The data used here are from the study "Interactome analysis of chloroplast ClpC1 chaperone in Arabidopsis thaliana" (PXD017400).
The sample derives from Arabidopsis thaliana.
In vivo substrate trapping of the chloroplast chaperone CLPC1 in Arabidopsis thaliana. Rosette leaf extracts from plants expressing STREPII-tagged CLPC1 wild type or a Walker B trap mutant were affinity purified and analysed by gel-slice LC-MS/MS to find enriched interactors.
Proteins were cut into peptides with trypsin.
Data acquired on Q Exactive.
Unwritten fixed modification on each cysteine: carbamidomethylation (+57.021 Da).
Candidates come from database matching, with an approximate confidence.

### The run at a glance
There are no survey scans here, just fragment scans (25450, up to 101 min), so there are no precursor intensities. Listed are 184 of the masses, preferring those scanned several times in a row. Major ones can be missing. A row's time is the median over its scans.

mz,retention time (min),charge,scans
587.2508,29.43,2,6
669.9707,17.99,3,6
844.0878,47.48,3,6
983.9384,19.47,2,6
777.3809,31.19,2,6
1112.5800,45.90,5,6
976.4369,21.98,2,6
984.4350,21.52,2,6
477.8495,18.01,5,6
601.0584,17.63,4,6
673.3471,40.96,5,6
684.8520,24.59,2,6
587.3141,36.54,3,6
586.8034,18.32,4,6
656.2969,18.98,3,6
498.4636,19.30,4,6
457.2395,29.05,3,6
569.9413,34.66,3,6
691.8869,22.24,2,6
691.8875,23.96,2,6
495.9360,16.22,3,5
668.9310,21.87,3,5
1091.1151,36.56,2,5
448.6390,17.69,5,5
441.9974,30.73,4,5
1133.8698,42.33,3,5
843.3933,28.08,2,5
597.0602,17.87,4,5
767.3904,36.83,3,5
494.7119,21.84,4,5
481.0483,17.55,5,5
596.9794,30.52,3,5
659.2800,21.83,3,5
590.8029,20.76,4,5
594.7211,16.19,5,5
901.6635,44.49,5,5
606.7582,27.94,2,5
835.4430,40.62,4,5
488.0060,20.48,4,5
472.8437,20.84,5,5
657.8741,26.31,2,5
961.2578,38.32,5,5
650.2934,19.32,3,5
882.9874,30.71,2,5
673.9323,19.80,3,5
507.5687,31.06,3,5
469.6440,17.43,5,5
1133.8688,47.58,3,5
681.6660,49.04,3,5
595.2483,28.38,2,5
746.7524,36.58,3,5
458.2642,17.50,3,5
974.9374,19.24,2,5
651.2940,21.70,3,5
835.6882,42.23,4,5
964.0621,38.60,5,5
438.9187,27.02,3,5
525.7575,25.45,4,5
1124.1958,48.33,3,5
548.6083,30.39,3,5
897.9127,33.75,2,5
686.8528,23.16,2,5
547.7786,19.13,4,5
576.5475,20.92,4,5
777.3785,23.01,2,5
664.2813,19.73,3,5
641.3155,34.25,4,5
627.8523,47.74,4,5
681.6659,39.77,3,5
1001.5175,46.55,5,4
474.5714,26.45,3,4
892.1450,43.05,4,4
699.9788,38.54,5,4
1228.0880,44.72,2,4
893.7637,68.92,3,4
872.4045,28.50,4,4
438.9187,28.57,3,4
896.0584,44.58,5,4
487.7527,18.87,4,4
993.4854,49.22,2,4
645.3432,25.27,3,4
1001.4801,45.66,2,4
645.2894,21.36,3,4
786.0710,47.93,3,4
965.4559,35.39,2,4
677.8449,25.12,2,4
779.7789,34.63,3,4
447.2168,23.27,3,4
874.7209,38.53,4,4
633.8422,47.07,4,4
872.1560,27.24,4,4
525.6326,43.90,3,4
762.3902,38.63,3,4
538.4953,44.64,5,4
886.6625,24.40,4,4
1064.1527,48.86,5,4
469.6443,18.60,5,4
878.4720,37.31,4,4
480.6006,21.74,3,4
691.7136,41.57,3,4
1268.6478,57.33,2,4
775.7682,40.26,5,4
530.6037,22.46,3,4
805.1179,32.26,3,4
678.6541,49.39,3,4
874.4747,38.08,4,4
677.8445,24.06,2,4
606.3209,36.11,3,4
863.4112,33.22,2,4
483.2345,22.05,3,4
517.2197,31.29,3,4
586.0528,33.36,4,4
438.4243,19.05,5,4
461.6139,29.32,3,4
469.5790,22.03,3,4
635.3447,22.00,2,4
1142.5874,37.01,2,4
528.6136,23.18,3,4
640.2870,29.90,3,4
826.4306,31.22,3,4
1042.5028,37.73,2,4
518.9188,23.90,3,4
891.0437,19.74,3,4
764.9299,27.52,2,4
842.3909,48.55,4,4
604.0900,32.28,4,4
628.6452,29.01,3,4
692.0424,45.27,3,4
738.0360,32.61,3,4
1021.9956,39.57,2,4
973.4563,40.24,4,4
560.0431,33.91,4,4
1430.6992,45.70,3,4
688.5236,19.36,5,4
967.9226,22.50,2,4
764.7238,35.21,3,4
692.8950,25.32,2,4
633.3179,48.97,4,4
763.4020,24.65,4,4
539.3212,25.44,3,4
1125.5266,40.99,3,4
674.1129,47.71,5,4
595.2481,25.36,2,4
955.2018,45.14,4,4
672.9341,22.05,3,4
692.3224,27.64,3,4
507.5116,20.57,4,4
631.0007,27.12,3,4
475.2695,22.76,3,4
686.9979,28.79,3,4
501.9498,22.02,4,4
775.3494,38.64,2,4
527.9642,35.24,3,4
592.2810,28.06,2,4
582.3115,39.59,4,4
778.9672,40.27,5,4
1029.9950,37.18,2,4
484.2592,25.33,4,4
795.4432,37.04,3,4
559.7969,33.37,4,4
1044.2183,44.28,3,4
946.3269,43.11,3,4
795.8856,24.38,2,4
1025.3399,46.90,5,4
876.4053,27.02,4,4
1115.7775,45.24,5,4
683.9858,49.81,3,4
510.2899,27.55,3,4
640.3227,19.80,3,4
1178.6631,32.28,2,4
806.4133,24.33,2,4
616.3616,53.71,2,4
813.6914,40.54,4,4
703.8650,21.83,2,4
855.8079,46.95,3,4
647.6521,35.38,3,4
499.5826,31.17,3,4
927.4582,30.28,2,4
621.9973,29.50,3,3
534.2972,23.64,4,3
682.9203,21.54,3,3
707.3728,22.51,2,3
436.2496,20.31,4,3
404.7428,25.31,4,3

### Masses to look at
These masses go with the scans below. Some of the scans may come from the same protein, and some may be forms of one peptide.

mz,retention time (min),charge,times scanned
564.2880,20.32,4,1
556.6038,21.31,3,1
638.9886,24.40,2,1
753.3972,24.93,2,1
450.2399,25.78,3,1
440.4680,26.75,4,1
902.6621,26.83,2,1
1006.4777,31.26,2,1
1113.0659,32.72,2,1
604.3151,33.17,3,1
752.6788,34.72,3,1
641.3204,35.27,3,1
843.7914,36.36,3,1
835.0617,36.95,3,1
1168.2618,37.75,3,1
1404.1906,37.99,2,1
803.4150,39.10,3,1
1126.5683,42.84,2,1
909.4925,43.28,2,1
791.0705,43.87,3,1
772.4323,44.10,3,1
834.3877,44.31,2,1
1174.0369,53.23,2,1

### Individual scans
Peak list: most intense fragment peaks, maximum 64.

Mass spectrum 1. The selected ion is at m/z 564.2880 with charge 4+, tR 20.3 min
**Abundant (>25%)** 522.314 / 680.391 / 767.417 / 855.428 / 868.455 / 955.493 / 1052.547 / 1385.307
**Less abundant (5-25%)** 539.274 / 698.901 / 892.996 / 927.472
Labelled peaks:
522.314  y4
680.391  y6
767.417  y7
868.455  y8
955.493  y9
1052.547  y10
Candidate: SQVSVAADKNMAPSTSGTPIHR (90%)
Protein: Pantothenate kinase 2 (PANK2, Q8L5Y9)

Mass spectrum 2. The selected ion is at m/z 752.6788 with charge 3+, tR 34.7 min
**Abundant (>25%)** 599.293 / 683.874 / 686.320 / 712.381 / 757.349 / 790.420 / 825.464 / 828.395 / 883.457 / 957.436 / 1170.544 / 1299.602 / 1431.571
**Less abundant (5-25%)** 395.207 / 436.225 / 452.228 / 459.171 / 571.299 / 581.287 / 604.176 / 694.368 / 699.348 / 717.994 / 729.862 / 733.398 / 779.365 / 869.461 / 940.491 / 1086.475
Labelled peaks:
395.207  b4
436.225  y4
452.228  b5
459.171  int(LDDD)
571.299  a6
581.287  b6-H2O
599.293  b6
686.320  y6
694.368  b7-H2O
712.381  b7
757.349  y7
825.464  b8
828.395  y8
940.491  b9
957.436  y9
1086.475  y10
1170.544  b11
1299.602  b12
1431.571  y13
Candidate: HGSIGFILDDDEEAASYTGMK (99%)
Protein: Chaperone protein ClpD, chloroplastic (CLPD, P42762)

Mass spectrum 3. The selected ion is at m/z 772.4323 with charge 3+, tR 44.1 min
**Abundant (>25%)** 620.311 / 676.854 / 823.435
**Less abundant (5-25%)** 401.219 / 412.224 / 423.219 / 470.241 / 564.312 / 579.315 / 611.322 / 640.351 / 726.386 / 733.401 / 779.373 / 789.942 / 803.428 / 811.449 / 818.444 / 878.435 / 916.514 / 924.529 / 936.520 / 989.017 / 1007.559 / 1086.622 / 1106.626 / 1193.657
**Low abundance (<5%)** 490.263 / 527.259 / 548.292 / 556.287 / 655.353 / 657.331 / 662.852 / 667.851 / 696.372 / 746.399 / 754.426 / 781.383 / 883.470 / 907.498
Labelled peaks:
401.219  int(PFGV)
412.224  y7^2
423.219  y3
470.241  int(VPSW)
527.259  int(PSWVG)
579.315  y5
640.351  int(PSWVGI)
655.353  b6
726.386  y6
754.426  b7
811.449  b8
823.435  y7
907.498  b9-NH3
924.529  b9
936.520  y8
1007.559  y9
1106.626  y10
1193.657  y11
Candidate: GKVPSWVGIPTSVALPFGVFEK (99%)
Protein: Alpha-glucan water dikinase 1, chloroplastic (GWD1, Q9SAC6)

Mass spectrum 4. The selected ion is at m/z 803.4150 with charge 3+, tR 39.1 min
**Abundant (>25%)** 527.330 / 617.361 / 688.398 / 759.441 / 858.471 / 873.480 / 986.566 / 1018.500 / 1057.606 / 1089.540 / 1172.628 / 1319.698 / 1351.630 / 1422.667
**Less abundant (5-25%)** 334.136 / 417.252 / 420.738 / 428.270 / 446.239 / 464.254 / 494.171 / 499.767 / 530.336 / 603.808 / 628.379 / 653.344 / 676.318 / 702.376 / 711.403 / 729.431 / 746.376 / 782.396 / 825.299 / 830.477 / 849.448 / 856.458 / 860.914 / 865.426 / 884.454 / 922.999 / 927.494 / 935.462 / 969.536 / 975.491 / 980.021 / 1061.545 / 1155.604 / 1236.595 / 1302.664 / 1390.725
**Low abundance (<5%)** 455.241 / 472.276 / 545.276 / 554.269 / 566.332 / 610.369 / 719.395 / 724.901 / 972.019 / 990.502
Labelled peaks:
417.252  y3
420.738  b8-H2O^2
494.171  int(CAFD)
527.330  b5
530.336  y4
545.276  b10^2
610.369  b6-H2O
617.361  y5
628.379  b6
676.318  b12^2
688.398  y6
729.431  b7
759.441  y7
830.477  a8
856.458  y8-NH3
858.471  b8
860.914  b16^2
873.480  y8
969.536  y9-NH3
986.566  y9
990.502  a9
1018.500  b9
1057.606  y10
1061.545  a10
1089.540  b10
1155.604  y11-NH3
1172.628  y11
1236.595  b11
1302.664  y12-NH3
1319.698  y12
1351.630  b12
1390.725  y13
1422.667  b13
Candidate: RVTAVTTECAFDALNAASLLER (99%)
Protein: Alanine--tRNA ligase (ALATS, P36428)

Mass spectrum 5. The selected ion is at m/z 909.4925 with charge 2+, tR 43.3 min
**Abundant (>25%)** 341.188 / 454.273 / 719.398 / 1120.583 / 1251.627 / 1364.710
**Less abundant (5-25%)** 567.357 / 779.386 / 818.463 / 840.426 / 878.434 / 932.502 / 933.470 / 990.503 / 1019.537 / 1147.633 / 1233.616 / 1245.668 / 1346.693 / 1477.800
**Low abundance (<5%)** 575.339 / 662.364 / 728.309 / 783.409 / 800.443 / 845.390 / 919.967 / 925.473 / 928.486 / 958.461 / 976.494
Labelled peaks:
341.188  b4-NH3
454.273  b5-NH3
567.357  b6-NH3
845.390  y6
958.461  y7
1233.616  y9
1346.693  y10
Candidate: KASALIKM[Oxidation]IHEFQER isolated at M+1 (30%) / ADVYSFGVVALEIIHGK (15%) / something else (55%)

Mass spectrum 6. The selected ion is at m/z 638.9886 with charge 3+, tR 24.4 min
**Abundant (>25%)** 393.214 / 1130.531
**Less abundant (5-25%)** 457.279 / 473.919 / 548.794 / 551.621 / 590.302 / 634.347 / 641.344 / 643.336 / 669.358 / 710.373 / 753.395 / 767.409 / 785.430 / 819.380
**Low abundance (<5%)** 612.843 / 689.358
Labelled peaks:
393.214  y6^2
548.794  y9^2
551.621  y14^3
612.843  y10^2
641.344  y11^2
753.395  y13^2
767.409  y6-H2O
785.430  y6
819.380  b7
1130.531  b10
Candidate: FDFSHGKPVDPEDLRR (90%)
Protein: Alanine--tRNA ligase (ALATS, P36428)

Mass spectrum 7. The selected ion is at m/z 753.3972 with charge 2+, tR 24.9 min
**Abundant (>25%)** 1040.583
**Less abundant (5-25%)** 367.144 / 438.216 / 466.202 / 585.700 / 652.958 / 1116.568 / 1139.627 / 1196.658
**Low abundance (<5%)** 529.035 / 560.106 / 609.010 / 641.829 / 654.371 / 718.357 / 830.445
Labelled peaks:
466.202  b5
830.445  y10
1040.583  y12
1196.658  y14
Candidate: GDHGVPLGGIGGGSIGR (60%) / something else (40%)
Protein: Non-lysosomal glucosylceramidase (C24_LOCUS17486, A0A5S9XRL0), if the peptide is right

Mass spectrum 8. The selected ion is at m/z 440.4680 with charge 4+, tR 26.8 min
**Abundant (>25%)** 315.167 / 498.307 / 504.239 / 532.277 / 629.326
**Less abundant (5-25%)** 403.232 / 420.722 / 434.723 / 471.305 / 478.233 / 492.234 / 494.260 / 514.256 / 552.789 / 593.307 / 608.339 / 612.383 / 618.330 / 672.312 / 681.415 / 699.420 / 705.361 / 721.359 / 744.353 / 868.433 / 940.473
Labelled peaks:
315.167  y5^2
403.232  y3
514.256  y4-H2O
532.277  y4
629.326  y5
744.353  y6
940.473  y8
Candidate: FDFSHGKPVDPEDLR (90%)
Protein: Alanine--tRNA ligase (ALATS, P36428)

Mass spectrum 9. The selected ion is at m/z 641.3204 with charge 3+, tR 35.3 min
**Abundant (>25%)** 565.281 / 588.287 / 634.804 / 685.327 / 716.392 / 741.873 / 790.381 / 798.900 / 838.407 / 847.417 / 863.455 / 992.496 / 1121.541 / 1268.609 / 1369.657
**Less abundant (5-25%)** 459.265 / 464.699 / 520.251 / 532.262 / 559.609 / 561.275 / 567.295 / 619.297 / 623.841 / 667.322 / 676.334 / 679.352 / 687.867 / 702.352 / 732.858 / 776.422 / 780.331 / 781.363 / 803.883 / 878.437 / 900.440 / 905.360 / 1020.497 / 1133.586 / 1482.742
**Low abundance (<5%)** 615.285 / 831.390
Labelled peaks:
561.275  y8^2
565.281  y13^3
588.287  y4
634.804  y9^2
676.334  y10-H2O^2
685.327  y10^2
702.352  int(PNLTFE)
716.392  y5
732.858  y11-H2O^2
741.873  y11^2
790.381  y12-NH3^2
798.900  y12^2
838.407  y13-H2O^2
847.417  y13^2
863.455  y6
992.496  y7
1121.541  y8
1268.609  y9
1369.657  y10
1482.742  y11
Candidate: DIPNLTFEEFKEFHR (99%)
Protein: Presequence protease 1, chloroplastic/mitochondrial (PREP1, Q9LJL3)
Likely co-fragmented peptide: AHPDVFNM[Oxidation]M[Oxidation]LQILEDGRLTDSK/4 at m/z 641.32, with b5 520.251, b6 667.322, b7 781.363, y9 1020.497, y10 1133.586

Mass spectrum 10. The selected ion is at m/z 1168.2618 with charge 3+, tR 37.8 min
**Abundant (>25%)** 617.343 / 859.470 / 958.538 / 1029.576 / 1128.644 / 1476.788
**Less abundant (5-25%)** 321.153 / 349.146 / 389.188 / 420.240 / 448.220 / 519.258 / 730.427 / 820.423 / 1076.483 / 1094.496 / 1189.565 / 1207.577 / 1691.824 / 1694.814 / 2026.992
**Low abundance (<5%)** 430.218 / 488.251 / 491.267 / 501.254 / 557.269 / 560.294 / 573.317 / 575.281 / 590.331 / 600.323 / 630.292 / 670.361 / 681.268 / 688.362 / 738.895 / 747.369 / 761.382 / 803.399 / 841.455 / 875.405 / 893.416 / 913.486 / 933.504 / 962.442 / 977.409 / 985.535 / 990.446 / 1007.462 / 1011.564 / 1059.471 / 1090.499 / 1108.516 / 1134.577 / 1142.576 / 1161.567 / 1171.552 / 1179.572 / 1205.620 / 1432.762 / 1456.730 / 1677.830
Labelled peaks: no ion series assigned
Candidate: no reliable match

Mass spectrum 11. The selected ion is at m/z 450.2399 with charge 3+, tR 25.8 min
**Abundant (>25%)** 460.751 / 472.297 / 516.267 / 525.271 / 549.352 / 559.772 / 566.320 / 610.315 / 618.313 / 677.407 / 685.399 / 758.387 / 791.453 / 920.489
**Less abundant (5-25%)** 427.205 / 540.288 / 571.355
Labelled peaks:
460.751  y7^2
516.267  y8-H2O^2
525.271  y8^2
549.352  y4
618.313  y9^2
677.407  y5
791.453  y6
920.489  y7
Candidate: LWEENQVFKR (99%)
Protein: Isoleucine--tRNA ligase, chloroplastic/mitochondrial (OVA2, Q8RXK8)

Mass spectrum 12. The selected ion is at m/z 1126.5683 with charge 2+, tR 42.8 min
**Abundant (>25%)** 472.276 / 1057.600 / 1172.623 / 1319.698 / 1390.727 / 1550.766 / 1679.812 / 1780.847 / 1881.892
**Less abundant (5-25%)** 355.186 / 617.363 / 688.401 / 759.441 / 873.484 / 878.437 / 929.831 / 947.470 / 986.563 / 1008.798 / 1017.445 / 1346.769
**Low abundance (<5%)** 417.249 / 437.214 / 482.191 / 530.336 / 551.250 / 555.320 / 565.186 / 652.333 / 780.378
Against scan 4, the neutral mass is about 156.10 Da lighter. The peaks in common include scan 4's y6, y7, y8, y9, y10, y11, y12 and y13. Shifted by that mass: scan 4's b6 to 472.276 (b5 here).
Labelled peaks:
417.249  y3
472.276  b5
530.336  y4
555.320  b6-H2O
617.363  y5
688.401  y6
759.441  y7
873.484  y8
986.563  y9
1057.600  y10
1172.623  y11
1319.698  y12
1390.727  y13
1550.766  y14
1679.812  y15
1780.847  y16
1881.892  y17
Candidate: VTAVTTECAFDALNAASLLER (99%)
Protein: Alanine--tRNA ligase (ALATS, P36428)

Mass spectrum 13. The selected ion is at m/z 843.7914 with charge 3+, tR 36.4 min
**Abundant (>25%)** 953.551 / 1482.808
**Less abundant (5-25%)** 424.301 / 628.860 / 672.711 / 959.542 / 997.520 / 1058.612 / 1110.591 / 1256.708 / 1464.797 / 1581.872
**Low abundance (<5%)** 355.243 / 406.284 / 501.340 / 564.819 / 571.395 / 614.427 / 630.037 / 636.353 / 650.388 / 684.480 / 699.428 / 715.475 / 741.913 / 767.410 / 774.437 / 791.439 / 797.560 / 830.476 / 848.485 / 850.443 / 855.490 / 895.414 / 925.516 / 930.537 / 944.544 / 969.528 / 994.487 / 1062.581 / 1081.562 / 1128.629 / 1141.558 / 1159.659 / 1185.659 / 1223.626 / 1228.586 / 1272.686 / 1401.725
Labelled peaks:
741.913  y14^2
791.439  y15^2
848.485  y16^2
1272.686  y12
1464.797  y14-H2O
1482.808  y14
1581.872  y15
Candidate: IESRPNHNVPIRLVDEANVGTAK (60%) / something else (40%)
Protein: Arogenate dehydratase 3, chloroplastic (ADT3, Q9ZUY3), if the peptide is right

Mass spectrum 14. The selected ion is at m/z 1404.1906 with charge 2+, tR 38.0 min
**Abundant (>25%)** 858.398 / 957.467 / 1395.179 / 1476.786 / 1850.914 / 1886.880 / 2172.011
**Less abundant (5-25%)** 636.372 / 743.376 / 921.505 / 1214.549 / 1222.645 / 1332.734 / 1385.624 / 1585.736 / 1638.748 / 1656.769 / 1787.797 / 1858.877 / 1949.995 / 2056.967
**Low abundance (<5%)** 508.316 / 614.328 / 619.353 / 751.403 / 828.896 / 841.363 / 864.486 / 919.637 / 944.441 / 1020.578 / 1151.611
Labelled peaks:
508.316  y4
614.328  b5
619.353  y5-NH3
636.372  y5
743.376  b6
751.403  y6
828.896  b15^2
841.363  b7-NH3
858.398  b7
864.486  y7
921.505  y8
957.467  b8
1020.578  y9
1151.611  y10
1214.549  b10
1222.645  y11
1385.624  b12
1395.179  precursor-H2O^2
1585.736  b14
1638.748  b15-H2O
1656.769  b15
1787.797  b16
1850.914  y17
1858.877  a17
1886.880  b17
1949.995  y18
2056.967  b19
2172.011  b20
Candidate: RQETVEDVPCGNTVAMVGLDQFITK (99%)
Protein: Elongation factor 2 (LOS1, Q9ASR1)

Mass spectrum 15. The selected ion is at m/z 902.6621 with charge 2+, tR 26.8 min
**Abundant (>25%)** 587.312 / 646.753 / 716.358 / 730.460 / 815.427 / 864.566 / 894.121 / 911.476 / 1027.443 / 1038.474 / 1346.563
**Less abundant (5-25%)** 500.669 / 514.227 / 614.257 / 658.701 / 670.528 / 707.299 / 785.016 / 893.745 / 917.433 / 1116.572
Labelled peaks: no ion series assigned
Candidate: unknown

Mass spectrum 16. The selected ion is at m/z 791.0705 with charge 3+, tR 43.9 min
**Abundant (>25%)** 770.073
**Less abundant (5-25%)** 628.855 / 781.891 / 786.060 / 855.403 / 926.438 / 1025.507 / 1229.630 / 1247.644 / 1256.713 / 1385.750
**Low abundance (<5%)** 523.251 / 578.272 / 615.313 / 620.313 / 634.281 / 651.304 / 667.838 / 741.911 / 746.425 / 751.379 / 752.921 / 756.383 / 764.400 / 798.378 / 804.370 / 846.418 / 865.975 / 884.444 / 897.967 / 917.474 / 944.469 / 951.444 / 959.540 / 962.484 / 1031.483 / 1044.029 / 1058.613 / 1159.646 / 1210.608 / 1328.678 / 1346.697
Labelled peaks:
523.251  y4
615.313  b11-H2O^2
634.281  y5-NH3
651.304  y5
798.378  y6
855.403  y7
917.474  b8
926.438  y8
1025.507  y9
1044.029  y18^2
1229.630  b11-H2O
1328.678  b12-H2O
1346.697  b12
Candidate: GVQYLNEIKDSVVAGFQW[Dioxidation]ASK (85%) / something else (15%)
Protein: Elongation factor 2 (LOS1, Q9ASR1)

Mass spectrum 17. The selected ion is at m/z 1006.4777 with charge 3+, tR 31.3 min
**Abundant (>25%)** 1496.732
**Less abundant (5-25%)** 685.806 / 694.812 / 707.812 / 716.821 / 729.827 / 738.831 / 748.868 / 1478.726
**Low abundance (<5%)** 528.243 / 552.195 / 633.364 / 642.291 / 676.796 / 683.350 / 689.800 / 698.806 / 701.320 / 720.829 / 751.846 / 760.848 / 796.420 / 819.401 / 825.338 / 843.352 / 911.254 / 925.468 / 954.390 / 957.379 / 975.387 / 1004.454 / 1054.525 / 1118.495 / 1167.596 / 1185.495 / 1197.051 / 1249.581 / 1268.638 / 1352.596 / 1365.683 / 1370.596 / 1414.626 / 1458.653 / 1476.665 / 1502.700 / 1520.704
Labelled peaks: no ion series assigned
Candidate: no confident match

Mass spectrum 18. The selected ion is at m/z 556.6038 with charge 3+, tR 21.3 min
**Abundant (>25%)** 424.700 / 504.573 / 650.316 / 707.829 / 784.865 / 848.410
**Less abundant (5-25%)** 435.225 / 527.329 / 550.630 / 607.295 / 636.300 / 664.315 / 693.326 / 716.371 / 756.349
Labelled peaks:
424.700  y7^2
504.573  y14^3
650.316  y12^2
707.829  y13^2
756.349  y14^2
784.865  y15^2
848.410  y7
Candidate: VGPDSVGAHPGPVCYR (90%)
Protein: 5-oxoprolinase 1 (OXP1, Q9FIZ7)

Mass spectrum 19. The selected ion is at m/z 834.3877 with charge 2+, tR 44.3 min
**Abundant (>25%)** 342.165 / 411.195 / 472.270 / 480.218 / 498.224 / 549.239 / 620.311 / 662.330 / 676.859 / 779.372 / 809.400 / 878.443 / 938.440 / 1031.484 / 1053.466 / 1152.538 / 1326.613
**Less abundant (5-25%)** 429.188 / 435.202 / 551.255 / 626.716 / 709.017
Labelled peaks:
342.165  b3
435.202  y3
498.224  b5-H2O
549.239  y4
662.330  y5
809.400  y6
938.440  y7
1053.466  y8
1152.538  y9
1326.613  y11
Candidate: [Acetyl]-ADLSSVDEFLNQCK (99%)
Protein: Methionine S-methyltransferase (MMT1, Q9LTB2)

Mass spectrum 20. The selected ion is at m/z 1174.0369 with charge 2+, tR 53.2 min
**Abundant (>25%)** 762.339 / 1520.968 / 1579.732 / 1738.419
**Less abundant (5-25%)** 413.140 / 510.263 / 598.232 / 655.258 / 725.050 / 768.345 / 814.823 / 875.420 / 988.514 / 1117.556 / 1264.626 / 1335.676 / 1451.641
Labelled peaks:
598.232  b5
655.258  b6
762.339  y6
768.345  b7
875.420  y7
988.514  y8
1117.556  y9
1264.626  y10
1335.676  y11
1579.732  y13
Candidate: [Gln->pyro-Glu]-QIDEEGIEDAFELLNETNER (90%)
Protein: Coatomer subunit beta'-1 (At1g79990, Q9CAA0)

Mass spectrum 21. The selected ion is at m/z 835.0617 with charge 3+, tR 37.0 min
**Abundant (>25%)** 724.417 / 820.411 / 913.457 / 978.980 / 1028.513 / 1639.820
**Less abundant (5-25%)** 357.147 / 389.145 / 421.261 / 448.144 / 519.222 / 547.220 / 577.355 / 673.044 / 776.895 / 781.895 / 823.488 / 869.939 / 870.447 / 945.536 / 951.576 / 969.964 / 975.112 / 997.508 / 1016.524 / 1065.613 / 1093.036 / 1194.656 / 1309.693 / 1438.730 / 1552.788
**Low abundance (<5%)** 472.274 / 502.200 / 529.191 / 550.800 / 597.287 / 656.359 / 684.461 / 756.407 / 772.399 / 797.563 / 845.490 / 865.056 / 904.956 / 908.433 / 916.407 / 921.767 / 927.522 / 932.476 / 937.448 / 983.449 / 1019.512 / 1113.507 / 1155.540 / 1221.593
Labelled peaks:
421.261  y3
448.144  b4
519.222  a5
547.220  b5
577.355  y5
724.417  y6
776.895  y13^2
820.411  y14^2
823.488  y7
869.939  y15^2
870.447  y15^2 13C
904.956  y16-NH3^2
913.457  y16^2
951.576  y8
969.964  y17-H2O^2
978.980  y17^2
1019.512  y18-H2O^2
1028.513  y18^2
1065.613  y9
1093.036  y19^2
1194.656  y10
1309.693  y11
1438.730  y12
1552.788  y13
1639.820  y14
Candidate: TGCEVMSVSNEDENKVFGVVFR (99%)
Protein: Presequence protease 1, chloroplastic/mitochondrial (PREP1, Q9LJL3)

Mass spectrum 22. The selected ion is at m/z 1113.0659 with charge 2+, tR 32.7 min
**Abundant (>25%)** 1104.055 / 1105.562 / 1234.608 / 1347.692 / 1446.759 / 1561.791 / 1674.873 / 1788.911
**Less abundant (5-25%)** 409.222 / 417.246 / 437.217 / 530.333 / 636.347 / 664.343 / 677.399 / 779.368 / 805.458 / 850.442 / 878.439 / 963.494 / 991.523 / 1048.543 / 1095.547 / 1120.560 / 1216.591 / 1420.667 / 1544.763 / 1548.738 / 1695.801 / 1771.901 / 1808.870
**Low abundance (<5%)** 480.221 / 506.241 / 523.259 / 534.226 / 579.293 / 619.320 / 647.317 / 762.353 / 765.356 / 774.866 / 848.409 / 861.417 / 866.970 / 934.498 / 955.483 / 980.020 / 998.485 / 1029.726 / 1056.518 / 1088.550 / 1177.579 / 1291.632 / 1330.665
Labelled peaks: no ion series assigned
Candidate: no peptide assigned

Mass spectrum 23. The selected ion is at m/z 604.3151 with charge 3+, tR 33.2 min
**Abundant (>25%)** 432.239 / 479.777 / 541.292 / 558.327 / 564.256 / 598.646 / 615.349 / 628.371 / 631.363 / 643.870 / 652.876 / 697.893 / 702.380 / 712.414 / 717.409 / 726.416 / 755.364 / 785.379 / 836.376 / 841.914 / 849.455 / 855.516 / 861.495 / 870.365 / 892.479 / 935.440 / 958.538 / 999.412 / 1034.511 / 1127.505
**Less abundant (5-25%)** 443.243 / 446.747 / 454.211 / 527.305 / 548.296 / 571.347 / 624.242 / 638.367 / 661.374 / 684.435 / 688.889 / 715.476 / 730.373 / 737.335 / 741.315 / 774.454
Labelled peaks:
454.211  y3
527.305  b9-NH3^2
564.256  y9^2
571.347  b5
598.646  precursor-NH3^3
684.435  b6
741.315  y6
785.379  y13^2
841.914  y14^2
870.365  y7
999.412  y8
1127.505  y9
Candidate: KITDIIKEEEASFCK (99%)
Protein: Alanine--tRNA ligase (ALATS, P36428)

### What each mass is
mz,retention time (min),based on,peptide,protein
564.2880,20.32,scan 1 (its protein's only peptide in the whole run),SQVSVAADKNMAPSTSGTPIHR,PANK2 (rests on one peptide)
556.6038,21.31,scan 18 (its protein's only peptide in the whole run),VGPDSVGAHPGPVCYR,OXP1 (rests on one peptide)
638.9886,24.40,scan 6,FDFSHGKPVDPEDLRR,ALATS
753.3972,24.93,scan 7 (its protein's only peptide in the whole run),GDHGVPLGGIGGGSIGR (uncertain),"Non-lysosomal glucosylceramidase (A0A5S9XRL0), if the peptide is right (rests on one peptide)"
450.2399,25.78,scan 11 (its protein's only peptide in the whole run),LWEENQVFKR,OVA2 (rests on one peptide)
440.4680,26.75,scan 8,FDFSHGKPVDPEDLR,ALATS
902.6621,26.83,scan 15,unassigned,-
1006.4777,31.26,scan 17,unassigned,-
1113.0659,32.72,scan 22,unassigned,-
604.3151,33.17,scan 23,KITDIIKEEEASFCK,ALATS
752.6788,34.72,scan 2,HGSIGFILDDDEEAASYTGMK,CLPD
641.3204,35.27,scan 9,DIPNLTFEEFKEFHR,PREP1
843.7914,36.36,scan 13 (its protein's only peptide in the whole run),IESRPNHNVPIRLVDEANVGTAK (uncertain),"ADT3, if the peptide is right (rests on one peptide)"
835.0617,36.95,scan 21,TGCEVMSVSNEDENKVFGVVFR,PREP1
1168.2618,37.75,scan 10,unassigned,-
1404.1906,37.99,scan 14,RQETVEDVPCGNTVAMVGLDQFITK,LOS1
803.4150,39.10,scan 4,RVTAVTTECAFDALNAASLLER,ALATS
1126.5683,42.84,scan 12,VTAVTTECAFDALNAASLLER,ALATS
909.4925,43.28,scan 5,KASALIKM[Oxidation]IHEFQER isolated at M+1 (only a guess),-
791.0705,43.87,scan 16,GVQYLNEIKDSVVAGFQW[Dioxidation]ASK,LOS1
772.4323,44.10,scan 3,GKVPSWVGIPTSVALPFGVFEK,GWD1
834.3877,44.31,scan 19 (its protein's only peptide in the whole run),[Acetyl]-ADLSSVDEFLNQCK,MMT1 (rests on one peptide)
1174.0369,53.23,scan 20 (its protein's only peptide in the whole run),[Gln->pyro-Glu]-QIDEEGIEDAFELLNETNER,At1g79990 (rests on one peptide)

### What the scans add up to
- Scans 4, 6, 8, 12 and 23: 5 peptides of Alanine--tRNA ligase (ALATS, P36428). These scans cover residues 423-437, 678-693 and 793-814 of its 1003 residues.
- Scans 9 and 21: 2 peptides of Presequence protease 1, chloroplastic/mitochondrial (PREP1, Q9LJL3). These scans cover residues 130-151 and 298-312 of its 1080 residues.
- Scans 14 and 16: 2 peptides of Elongation factor 2 (LOS1, Q9ASR1). These scans cover residues 439-463 and 653-673 of its 843 residues.